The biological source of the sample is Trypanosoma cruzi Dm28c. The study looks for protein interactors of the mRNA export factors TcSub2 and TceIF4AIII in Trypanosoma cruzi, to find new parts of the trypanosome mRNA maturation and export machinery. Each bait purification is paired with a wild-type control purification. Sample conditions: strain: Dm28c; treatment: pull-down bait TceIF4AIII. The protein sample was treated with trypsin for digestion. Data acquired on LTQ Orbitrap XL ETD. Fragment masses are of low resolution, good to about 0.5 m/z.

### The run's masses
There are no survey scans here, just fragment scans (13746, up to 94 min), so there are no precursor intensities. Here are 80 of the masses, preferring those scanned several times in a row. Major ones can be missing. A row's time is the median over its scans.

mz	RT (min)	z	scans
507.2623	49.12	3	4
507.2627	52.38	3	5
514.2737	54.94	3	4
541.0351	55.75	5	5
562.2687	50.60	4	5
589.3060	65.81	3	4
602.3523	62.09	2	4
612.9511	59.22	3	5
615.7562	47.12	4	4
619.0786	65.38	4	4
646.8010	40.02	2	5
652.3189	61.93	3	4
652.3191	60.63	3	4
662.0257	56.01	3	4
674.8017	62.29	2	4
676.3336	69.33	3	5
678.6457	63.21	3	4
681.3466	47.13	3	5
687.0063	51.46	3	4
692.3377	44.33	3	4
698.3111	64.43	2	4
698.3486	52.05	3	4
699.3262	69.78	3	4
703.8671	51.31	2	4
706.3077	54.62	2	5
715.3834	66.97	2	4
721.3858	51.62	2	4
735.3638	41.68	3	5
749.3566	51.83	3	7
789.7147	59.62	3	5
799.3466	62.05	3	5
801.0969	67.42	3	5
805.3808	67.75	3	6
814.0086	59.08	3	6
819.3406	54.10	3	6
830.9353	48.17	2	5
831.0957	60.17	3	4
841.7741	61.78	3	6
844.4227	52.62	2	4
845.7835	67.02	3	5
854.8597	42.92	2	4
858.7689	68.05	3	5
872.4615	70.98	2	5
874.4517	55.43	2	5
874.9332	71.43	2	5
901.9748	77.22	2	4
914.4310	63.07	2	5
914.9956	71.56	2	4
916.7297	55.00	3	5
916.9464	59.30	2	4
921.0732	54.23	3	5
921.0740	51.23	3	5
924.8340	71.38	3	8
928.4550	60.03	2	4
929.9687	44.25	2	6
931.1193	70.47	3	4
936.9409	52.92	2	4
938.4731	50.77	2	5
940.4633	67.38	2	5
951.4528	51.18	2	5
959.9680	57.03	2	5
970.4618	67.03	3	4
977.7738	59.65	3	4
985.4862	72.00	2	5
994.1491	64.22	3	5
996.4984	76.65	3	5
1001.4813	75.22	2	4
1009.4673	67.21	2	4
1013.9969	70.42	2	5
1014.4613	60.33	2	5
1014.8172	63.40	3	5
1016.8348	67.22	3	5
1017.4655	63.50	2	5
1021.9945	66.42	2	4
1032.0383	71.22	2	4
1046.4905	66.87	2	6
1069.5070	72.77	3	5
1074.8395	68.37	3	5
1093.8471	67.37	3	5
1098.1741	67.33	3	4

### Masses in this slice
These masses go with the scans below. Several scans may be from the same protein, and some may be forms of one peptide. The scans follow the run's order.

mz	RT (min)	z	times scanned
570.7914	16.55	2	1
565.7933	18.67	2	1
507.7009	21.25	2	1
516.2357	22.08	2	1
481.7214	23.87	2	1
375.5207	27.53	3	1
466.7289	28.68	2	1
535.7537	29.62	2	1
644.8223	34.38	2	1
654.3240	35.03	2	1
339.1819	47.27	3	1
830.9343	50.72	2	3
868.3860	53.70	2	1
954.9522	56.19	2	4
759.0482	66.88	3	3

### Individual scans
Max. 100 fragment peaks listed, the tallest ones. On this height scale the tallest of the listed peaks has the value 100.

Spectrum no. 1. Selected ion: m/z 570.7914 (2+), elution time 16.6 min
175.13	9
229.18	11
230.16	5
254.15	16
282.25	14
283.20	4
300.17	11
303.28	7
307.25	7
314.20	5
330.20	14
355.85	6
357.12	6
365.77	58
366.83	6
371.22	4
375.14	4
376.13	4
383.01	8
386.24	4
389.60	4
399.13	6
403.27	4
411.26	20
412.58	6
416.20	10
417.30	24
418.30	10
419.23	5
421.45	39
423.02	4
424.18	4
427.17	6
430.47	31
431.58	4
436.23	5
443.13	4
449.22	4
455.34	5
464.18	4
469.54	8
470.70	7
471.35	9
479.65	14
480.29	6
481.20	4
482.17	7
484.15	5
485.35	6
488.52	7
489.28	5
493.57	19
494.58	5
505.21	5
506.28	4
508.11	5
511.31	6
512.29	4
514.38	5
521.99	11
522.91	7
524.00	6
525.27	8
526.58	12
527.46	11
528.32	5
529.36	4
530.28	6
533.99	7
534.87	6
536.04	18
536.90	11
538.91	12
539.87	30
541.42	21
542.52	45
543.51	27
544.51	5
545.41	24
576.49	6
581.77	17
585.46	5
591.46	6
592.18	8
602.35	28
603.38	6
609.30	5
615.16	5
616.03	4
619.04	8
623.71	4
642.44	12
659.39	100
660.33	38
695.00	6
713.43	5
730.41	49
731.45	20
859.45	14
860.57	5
Labelled peaks:
175.13 → y1 +R
303.28 → y2 +K
417.30 → y3 +N
545.41 → y4 +Q
602.35 → y5 +G
659.39 → y6 +G
330.20 → y6^2
730.41 → y7 +A
365.77 → y7^2
859.45 → y8 +E
430.47 → y8^2
282.25 → b3 +[-17.0265]-QAV
411.26 → b4 +E
482.17 → b5 +A
713.43 → y7-NH3
421.45 → y8-H2O^2
254.15 → a3
603.38 → y5 13C
660.33 → y6 13C
731.45 → y7 13C
860.57 → y8 13C
Candidates, best first:
* [-17.0265]-QAVEAGGQNKR [firm]
From: WW domain-containing protein (TCDM_00784, V5C0J7)

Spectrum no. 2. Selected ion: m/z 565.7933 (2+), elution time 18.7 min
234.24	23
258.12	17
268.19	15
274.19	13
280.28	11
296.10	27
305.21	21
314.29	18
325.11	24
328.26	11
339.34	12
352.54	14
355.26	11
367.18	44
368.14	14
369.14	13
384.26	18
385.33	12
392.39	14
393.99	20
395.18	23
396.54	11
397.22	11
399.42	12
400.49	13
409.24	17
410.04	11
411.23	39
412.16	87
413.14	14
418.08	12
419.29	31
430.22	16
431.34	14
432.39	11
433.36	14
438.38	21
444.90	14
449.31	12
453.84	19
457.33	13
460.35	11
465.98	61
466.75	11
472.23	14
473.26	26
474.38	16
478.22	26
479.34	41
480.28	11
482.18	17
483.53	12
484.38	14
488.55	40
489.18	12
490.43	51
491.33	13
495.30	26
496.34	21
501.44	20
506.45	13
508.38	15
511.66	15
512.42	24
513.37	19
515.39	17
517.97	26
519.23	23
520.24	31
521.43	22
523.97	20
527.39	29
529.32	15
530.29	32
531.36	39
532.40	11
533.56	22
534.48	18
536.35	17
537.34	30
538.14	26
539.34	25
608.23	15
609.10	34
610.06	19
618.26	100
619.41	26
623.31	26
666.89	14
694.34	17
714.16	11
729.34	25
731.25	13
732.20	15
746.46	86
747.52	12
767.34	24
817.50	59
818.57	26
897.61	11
Labelled peaks:
234.24 → y2 +SK
305.21 → y3 +A
419.29 → y4 +N
490.43 → y5 +A
618.26 → y6 +Q
746.46 → y7 +Q
817.50 → y8 +A
465.98 → y9^2 +L
314.29 → b3 +EAL
367.18 → b4-H2O
495.30 → b5-H2O
368.14 → b4-H2O 13C
491.33 → y5 13C
619.41 → y6 13C
747.52 → y7 13C
818.57 → y8 13C
Candidates, best first:
* EALAQQANASK [firm]
From: Vacuolar ATP synthase subunit d (TCDM_03646, V5BSS9)

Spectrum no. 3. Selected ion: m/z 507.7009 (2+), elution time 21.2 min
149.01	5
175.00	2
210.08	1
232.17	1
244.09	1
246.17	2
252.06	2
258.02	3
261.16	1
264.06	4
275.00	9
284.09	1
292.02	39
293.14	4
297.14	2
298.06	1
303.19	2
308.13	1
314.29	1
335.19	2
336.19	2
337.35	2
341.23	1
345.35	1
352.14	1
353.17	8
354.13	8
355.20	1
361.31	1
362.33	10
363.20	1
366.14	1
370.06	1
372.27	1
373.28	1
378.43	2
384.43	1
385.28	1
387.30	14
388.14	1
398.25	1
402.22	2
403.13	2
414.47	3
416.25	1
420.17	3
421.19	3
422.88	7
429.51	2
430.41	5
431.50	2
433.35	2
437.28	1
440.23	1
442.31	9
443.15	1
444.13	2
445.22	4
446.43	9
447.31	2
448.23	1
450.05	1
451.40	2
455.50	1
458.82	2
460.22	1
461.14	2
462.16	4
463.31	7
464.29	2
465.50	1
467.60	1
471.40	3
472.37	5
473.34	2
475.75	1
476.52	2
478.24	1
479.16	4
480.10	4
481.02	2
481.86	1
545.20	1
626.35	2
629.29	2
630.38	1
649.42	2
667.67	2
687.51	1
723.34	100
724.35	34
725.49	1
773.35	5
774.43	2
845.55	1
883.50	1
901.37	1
Labelled peaks:
175.00 → y1 +R
463.31 → y3 +C[+57.0215]Q
723.34 → y5 +PY
362.33 → y5^2
442.31 → y6^2 +C[+57.0215]
292.02 → b2 +MC[+57.0215]
445.22 → y3-H2O
275.00 → b2-NH3
264.06 → a2
464.29 → y3 13C
724.35 → y5 13C
Candidates, best first:
* MC[+57.0215]PYC[+57.0215]QR [firm]
From: Thiol-dependent reductase 1 (TCDM_06784, V5DBY4)

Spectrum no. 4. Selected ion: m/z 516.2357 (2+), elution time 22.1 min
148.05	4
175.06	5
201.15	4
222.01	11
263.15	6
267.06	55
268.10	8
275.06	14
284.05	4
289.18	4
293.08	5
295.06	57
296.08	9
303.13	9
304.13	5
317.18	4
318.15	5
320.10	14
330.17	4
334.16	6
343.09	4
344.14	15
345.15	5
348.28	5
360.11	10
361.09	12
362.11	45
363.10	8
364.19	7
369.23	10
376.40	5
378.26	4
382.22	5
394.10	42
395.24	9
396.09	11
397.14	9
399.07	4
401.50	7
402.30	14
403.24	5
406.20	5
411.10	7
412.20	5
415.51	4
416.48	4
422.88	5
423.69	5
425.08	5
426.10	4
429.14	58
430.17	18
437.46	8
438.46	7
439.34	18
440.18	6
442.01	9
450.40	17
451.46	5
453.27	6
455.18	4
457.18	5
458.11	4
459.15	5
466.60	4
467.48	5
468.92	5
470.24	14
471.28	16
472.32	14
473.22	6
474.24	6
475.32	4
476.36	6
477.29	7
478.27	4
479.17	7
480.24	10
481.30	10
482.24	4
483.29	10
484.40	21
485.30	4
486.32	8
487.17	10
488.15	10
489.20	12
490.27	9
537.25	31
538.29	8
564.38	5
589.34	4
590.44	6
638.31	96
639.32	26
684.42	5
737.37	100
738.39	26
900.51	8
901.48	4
Labelled peaks:
175.06 → y1 +R
303.13 → y2 +Q
537.25 → y4 +SM[+15.9949]
638.31 → y5 +T
737.37 → y6 +V
369.23 → y6^2
900.51 → y7 +Y
295.06 → b2 +MY
394.10 → b3 +V
477.29 → b4-H2O
267.06 → a2
395.24 → b3 13C
538.29 → y4 13C
639.32 → y5 13C
738.39 → y6 13C
901.48 → y7 13C
Candidates, best first:
* MYVTSM[+15.9949]QR [firm]
From: Thiol-dependent reductase 1 (TCDM_06784, V5DBY4)

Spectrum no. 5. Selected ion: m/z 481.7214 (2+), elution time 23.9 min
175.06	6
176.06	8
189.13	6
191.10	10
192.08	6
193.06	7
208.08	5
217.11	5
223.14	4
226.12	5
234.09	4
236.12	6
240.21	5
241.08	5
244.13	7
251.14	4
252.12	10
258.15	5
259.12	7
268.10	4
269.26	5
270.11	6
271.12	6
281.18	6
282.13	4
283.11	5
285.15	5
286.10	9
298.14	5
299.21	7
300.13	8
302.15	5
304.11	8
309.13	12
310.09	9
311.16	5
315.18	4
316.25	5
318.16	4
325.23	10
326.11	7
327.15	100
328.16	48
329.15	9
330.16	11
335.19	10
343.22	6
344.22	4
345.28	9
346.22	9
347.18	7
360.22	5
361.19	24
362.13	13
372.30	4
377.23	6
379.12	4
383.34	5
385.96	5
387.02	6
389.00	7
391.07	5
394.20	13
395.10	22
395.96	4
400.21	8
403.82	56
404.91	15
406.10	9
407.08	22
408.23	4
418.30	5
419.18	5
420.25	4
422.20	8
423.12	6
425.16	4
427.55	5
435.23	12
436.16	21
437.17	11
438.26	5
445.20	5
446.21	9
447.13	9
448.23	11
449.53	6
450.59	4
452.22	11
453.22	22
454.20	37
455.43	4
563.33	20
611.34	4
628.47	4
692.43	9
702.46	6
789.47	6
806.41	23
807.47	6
Labelled peaks:
175.06 → y1 +R
335.19 → y2 +C[+57.0215]
448.23 → y3 +L
563.33 → y4 +D
692.43 → y5 +E
806.41 → y6 +N
403.82 → y6^2
453.22 → y7^2 +V
400.21 → b4
628.47 → b6 +DL
611.34 → b6-NH3
807.47 → y6 13C
Candidates, best first:
* GVNEDLC[+57.0215]R [firm]
From: Uncharacterized protein (ECC02_000227, A0A7J6YK94)

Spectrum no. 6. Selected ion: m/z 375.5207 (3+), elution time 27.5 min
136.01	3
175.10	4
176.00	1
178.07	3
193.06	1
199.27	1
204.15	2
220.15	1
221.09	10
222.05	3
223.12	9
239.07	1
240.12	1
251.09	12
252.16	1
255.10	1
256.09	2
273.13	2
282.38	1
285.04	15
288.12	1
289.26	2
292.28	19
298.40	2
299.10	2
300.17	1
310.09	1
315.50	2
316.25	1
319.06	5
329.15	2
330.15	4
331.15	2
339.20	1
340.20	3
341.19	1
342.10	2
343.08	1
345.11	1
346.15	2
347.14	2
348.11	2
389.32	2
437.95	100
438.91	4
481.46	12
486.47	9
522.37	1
Labelled peaks:
175.10 → y1 +R
437.95 → y7^2
481.46 → y8^2 +S
251.09 → b2 +YS
330.15 → b3-H2O
340.20 → b6-H2O^2
223.12 → a2
Candidates, best first:
* YSPFSDRPR [firm]
From: Thiol-dependent reductase 1 (TCDM_06784, V5DBY4)

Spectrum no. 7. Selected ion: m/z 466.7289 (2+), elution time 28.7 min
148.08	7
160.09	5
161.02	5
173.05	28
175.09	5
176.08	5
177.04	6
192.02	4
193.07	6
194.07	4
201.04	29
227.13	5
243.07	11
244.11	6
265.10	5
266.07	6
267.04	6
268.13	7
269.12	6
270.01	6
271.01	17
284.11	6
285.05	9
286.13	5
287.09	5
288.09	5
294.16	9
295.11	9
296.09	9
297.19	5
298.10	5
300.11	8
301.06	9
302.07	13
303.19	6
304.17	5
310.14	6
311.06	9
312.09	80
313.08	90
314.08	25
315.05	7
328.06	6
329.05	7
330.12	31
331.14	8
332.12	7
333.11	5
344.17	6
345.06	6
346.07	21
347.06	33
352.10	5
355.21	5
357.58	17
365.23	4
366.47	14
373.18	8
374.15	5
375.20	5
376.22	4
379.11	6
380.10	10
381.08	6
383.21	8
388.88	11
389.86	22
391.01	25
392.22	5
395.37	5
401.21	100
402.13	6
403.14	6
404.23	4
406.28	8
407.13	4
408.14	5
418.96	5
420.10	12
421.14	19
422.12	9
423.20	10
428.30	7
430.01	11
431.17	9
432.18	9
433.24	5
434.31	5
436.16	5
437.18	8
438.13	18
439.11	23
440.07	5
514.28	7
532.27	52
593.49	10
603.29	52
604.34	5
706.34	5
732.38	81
Labelled peaks:
175.09 → y1 +R
304.17 → y2 +E
532.27 → y4 +MP
603.29 → y5 +A
732.38 → y6 +E
423.20 → y7^2 +L
201.04 → b2 +SL
330.12 → b3 +E
312.09 → b3-H2O
173.05 → a2
373.18 → a4
302.07 → y5^2 or a3
383.21 → b4-H2O or y3-H2O
401.21 → y3 or b4
604.34 → y5 13C
Candidates, best first:
* SLEAMPER [firm]
From: aspartate transaminase (TCDM_00869, V5BVY2)

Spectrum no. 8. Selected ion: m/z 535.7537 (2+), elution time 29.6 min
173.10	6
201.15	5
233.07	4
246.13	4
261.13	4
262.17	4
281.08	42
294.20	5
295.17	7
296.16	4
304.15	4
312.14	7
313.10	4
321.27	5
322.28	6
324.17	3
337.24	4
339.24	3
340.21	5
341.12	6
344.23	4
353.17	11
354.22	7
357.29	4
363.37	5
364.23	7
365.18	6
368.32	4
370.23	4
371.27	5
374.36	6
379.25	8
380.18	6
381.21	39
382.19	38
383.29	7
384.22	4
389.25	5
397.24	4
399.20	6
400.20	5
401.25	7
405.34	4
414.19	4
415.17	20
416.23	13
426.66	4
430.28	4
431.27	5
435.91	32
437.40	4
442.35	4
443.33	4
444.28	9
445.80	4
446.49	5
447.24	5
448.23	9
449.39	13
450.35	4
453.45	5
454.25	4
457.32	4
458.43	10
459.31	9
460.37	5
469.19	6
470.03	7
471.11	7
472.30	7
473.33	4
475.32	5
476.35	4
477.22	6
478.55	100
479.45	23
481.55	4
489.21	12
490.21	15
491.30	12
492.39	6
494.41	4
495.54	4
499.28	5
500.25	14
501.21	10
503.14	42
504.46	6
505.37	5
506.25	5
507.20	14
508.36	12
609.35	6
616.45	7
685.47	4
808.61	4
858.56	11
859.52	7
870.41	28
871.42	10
Labelled peaks: no assignments
Candidates, best first: unidentified

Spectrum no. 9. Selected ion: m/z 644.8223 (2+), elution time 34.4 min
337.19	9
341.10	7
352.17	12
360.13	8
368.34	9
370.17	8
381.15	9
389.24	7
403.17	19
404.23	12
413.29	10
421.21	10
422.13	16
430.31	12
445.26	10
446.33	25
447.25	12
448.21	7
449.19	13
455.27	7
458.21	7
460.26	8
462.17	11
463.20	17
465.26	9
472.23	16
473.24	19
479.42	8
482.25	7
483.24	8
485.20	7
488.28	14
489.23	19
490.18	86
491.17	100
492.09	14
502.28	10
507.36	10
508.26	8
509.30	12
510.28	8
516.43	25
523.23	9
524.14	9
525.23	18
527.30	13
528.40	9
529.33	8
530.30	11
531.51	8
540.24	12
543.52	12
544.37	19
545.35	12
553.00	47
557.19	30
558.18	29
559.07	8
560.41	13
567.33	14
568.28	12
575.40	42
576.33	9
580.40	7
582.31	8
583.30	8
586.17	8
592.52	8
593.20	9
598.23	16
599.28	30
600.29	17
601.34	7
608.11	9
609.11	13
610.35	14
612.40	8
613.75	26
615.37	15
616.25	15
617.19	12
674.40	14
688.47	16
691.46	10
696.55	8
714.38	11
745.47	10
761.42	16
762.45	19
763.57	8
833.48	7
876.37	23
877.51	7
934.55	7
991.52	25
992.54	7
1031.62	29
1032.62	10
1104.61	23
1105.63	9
Labelled peaks:
389.24 → y3 +NQK
446.33 → y4 +G
575.40 → y5 +E
674.40 → y6 +V
761.42 → y7 +S
991.52 → y9 +DD
1104.61 → y10 +L
553.00 → y10^2
413.29 → b4
615.37 → b6 +DS
714.38 → b7 +V
696.55 → b7-H2O
576.33 → y5 13C
992.54 → y9 13C
1105.63 → y10 13C
Candidates, best first:
* LALDDSVEGNQK [firm]
From: Uncharacterized protein (ECC02_000227, A0A7J6YK94)

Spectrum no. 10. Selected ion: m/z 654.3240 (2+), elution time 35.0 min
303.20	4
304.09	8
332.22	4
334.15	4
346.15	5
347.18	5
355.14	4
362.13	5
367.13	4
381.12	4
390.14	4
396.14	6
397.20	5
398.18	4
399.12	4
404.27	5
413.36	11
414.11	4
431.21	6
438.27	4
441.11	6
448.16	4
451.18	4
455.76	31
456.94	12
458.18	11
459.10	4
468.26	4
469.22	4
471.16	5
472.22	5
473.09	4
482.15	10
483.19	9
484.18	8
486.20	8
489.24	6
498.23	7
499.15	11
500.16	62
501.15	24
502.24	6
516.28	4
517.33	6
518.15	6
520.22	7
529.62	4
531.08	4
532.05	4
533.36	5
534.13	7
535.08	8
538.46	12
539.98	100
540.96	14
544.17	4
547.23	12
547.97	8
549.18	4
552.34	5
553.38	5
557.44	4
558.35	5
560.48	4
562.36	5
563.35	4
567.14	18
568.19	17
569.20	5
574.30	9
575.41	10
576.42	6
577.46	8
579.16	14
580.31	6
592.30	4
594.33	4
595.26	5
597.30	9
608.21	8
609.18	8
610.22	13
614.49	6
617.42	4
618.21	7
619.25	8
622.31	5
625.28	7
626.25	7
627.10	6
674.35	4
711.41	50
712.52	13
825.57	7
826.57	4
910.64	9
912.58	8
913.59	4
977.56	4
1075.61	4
Labelled peaks:
303.20 → y3 +GAR
404.27 → y4 +T
517.33 → y5 +I
614.49 → y6 +P
711.41 → y7 +P
825.57 → y8 +N
413.36 → y8^2
912.58 → y9 +S
1075.61 → y10 +Y
538.46 → y10^2
396.14 → b3 +TMY
597.30 → b5 +SN
579.16 → b5-H2O
712.52 → y7 13C
826.57 → y8 13C
913.59 → y9 13C
Candidates, best first:
* TMYSNPPITGAR [firm]
From: aspartate transaminase (TCDM_00869, V5BVY2)

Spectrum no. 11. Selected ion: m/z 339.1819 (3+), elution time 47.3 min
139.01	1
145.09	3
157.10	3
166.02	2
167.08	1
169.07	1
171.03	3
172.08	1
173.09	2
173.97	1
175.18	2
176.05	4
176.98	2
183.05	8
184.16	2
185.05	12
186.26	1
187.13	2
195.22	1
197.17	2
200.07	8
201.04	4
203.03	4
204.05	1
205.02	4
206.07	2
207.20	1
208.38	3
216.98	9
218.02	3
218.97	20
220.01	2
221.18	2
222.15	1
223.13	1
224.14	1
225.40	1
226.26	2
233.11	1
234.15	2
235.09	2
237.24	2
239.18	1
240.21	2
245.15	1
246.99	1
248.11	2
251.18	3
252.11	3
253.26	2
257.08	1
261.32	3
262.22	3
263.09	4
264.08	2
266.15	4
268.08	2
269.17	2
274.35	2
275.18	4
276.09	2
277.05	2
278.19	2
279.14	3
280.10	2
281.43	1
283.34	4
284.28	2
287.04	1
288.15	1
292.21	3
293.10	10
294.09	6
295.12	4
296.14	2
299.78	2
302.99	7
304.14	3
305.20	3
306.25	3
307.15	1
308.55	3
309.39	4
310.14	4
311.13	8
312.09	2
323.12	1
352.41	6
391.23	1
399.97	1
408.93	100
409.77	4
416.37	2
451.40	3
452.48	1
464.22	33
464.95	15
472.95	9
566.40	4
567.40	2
Labelled peaks: no assignments
Candidates, best first: unidentified

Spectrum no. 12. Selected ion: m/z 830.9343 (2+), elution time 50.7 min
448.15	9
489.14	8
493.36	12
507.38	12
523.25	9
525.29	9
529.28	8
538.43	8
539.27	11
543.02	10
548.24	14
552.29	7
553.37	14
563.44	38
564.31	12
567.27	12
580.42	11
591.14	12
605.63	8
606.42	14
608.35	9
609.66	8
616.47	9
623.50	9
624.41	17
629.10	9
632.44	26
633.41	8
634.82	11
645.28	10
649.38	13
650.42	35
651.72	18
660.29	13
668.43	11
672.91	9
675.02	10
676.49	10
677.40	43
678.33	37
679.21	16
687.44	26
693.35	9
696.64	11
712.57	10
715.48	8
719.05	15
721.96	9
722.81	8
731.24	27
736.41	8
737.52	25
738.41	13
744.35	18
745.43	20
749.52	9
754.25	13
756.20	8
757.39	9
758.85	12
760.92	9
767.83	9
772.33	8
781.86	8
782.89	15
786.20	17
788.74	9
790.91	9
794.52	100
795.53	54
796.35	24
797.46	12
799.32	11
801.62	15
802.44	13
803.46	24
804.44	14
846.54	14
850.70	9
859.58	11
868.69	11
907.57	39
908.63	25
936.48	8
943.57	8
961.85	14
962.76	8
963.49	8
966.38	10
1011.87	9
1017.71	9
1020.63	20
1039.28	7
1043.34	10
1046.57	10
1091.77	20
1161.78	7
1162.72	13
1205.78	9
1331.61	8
Labelled peaks:
563.44 → y4
650.42 → y5 +S
737.52 → y6 +S
794.52 → y7 +G
907.57 → y8 +I
1020.63 → y9 +L
1091.77 → y10 +A
1205.78 → y11 +N
687.44 → y13^2 +PA
632.44 → y5-H2O
552.29 → b6-H2O
553.37 → b6-NH3
623.50 → b7-H2O
624.41 → b7-NH3
736.41 → b8-H2O
564.31 → y4 13C
738.41 → y6 13C
795.53 → y7 13C
908.63 → y8 13C
Candidates, best first:
* ISSPANALIGSSPYQR [firm]
From: Thiol-dependent reductase 1 (TCDM_06784, V5DBY4)

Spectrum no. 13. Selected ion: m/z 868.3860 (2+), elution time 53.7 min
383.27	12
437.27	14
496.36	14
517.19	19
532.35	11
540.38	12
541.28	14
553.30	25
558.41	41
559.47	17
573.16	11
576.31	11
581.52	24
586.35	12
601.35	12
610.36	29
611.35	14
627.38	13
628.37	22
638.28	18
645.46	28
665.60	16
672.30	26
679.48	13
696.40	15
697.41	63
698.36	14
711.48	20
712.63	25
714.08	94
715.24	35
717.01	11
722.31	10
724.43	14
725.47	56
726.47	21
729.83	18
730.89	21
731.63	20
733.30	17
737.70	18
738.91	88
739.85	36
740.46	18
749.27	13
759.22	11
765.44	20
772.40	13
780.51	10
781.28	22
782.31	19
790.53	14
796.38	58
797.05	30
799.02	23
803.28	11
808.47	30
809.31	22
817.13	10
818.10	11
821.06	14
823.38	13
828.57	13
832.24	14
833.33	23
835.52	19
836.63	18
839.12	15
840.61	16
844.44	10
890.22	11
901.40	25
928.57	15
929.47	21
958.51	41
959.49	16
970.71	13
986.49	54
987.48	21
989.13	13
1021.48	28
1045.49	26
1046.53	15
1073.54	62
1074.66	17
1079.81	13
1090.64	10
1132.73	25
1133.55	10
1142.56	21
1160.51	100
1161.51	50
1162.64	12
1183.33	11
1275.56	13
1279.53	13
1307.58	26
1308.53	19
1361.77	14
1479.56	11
Labelled peaks: no assignments
Candidates, best first: unidentified

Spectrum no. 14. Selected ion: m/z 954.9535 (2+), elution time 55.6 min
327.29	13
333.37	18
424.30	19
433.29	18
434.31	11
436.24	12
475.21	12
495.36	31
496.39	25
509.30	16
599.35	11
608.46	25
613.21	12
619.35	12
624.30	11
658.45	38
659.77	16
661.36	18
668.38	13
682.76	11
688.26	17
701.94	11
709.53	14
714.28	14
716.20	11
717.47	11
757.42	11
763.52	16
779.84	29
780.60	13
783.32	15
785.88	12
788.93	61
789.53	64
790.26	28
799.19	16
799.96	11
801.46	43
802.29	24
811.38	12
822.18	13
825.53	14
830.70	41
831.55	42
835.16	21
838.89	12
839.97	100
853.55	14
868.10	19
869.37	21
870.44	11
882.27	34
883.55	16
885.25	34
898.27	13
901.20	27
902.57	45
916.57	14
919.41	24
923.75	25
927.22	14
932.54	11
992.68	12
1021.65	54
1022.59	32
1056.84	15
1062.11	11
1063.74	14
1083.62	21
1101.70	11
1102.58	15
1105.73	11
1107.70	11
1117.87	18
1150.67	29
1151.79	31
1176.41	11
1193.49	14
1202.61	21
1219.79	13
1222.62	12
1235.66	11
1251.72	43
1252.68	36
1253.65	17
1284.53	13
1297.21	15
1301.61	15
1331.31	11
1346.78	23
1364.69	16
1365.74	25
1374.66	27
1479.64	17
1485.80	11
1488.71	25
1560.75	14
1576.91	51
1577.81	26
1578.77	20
Labelled peaks:
424.30 → y3 +NYK
495.36 → y4 +A
608.46 → y5 +L
1021.65 → y9
1150.67 → y10 +E
1251.72 → y11 +T
1364.69 → y12 +L
1576.91 → y14 +PD
788.93 → y14^2
658.45 → b6
1301.61 → b12
1485.80 → b14 +LA
1346.78 → y12-H2O
1022.59 → y9 13C
1252.68 → y11 13C
1577.81 → y14 13C
Candidates, best first:
* AC[+57.0215]TPDLTEGQDLLANYK [firm]
From: Thiol-dependent reductase 1 (TCDM_06784, V5DBY4)

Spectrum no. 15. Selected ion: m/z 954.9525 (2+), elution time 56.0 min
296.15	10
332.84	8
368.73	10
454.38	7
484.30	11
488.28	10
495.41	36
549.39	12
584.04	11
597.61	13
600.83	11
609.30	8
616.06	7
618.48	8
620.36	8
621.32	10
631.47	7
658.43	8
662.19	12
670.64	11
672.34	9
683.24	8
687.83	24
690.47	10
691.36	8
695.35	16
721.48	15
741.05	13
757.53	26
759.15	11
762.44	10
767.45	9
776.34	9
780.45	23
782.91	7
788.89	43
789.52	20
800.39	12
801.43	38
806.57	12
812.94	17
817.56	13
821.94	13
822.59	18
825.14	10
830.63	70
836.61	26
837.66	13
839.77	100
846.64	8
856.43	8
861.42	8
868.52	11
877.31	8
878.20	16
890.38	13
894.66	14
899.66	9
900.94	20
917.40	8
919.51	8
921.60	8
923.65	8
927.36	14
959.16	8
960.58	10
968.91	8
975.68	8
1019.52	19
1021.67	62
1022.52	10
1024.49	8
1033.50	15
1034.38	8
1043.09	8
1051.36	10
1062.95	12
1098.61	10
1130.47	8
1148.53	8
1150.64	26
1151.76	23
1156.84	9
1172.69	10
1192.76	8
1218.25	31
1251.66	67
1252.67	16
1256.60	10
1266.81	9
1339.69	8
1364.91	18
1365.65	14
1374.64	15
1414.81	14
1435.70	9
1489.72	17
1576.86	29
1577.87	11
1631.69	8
Same precursor as scan 14 and at about the same time. Recurring here: that scan's b6, y4, y9, y10, y11, y12, y14 and y14^2.
Labelled peaks:
495.41 → y4
721.48 → y6 +LL
836.61 → y7 +D
1021.67 → y9 +GQ
1150.64 → y10 +E
1251.66 → y11 +T
1364.91 → y12 +L
683.24 → y12^2
1576.86 → y14 +PD
788.89 → y14^2
839.77 → y15^2 +T
919.51 → y16^2 +C[+57.0215]
658.43 → b6
1414.81 → b13
830.63 → y15-H2O^2
837.66 → y7 13C
1022.52 → y9 13C
1151.76 → y10 13C
1252.67 → y11 13C
1577.87 → y14 13C
Candidates, best first:
* AC[+57.0215]TPDLTEGQDLLANYK [firm]
From: Thiol-dependent reductase 1 (TCDM_06784, V5DBY4)

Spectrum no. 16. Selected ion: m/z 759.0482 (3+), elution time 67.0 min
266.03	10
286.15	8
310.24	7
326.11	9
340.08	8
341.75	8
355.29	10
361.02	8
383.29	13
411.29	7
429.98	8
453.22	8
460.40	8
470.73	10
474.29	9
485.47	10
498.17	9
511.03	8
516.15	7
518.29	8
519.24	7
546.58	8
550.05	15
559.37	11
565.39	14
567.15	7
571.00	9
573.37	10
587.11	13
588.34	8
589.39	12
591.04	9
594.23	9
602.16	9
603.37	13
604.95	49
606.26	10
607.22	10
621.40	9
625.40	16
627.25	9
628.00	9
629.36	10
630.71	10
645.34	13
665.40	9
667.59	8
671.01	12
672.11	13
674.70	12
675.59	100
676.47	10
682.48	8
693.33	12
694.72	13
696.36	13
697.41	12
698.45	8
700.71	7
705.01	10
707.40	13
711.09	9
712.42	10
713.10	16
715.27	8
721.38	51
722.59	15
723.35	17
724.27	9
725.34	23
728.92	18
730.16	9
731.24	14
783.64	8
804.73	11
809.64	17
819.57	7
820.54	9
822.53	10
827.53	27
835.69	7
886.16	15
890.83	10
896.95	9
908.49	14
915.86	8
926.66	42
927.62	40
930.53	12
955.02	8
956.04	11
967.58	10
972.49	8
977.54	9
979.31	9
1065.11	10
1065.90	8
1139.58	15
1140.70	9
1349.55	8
Labelled peaks:
310.24 → y2 +YK
721.38 → y5 +PQW
967.58 → y7 +DM
1139.58 → y9 +GD
627.25 → y10^2 +L
1349.55 → y11 +P
675.59 → y11^2
827.53 → b7
926.66 → b8 +V
712.42 → b13^2
890.83 → b16^2 +MPQ
1065.11 → b18^2 +WY
908.49 → b8-H2O
1140.70 → y9 13C
Candidates, best first:
* VKLEEVEVPLGDDMPQWYK [firm]
From: Thiol-dependent reductase 1 (TCDM_06784, V5DBY4)

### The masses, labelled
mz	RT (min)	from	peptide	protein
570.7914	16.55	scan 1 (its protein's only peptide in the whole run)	[-17.0265]-QAVEAGGQNKR	WW domain-containing protein (V5C0J7) (rests on one peptide)
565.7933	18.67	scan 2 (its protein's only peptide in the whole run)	EALAQQANASK	Vacuolar ATP synthase subunit d (V5BSS9) (rests on one peptide)
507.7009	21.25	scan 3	MC[+57.0215]PYC[+57.0215]QR	Thiol-dependent reductase 1 (V5DBY4)
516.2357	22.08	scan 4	MYVTSM[+15.9949]QR	Thiol-dependent reductase 1 (V5DBY4)
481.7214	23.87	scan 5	GVNEDLC[+57.0215]R	Uncharacterized protein (A0A7J6YK94)
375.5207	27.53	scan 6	YSPFSDRPR	Thiol-dependent reductase 1 (V5DBY4)
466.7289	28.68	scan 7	SLEAMPER	aspartate transaminase (V5BVY2)
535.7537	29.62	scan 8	no label	-
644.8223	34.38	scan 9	LALDDSVEGNQK	Uncharacterized protein (A0A7J6YK94)
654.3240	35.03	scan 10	TMYSNPPITGAR	aspartate transaminase (V5BVY2)
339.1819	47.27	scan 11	no label	-
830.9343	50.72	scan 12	ISSPANALIGSSPYQR	Thiol-dependent reductase 1 (V5DBY4)
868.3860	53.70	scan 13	no label	-
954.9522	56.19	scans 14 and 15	AC[+57.0215]TPDLTEGQDLLANYK	Thiol-dependent reductase 1 (V5DBY4)
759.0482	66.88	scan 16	VKLEEVEVPLGDDMPQWYK	Thiol-dependent reductase 1 (V5DBY4)

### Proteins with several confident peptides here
- Scans 3, 4, 6, 12, 14, 15 and 16: 6 peptides of Thiol-dependent reductase 1 (TCDM_06784, V5DBY4). These scans cover residues 11-17, 27-45, 77-92, 187-194, 235-243 and 392-408 of its 445 residues.
- Scans 5 and 9: 2 peptides of Uncharacterized protein (ECC02_000227, A0A7J6YK94). These scans cover residues 152-163 and 192-199 of its 225 residues.
- Scans 7 and 10: 2 peptides of aspartate transaminase (TCDM_00869, V5BVY2). These scans cover residues 185-192 and 302-313 of its 418 residues.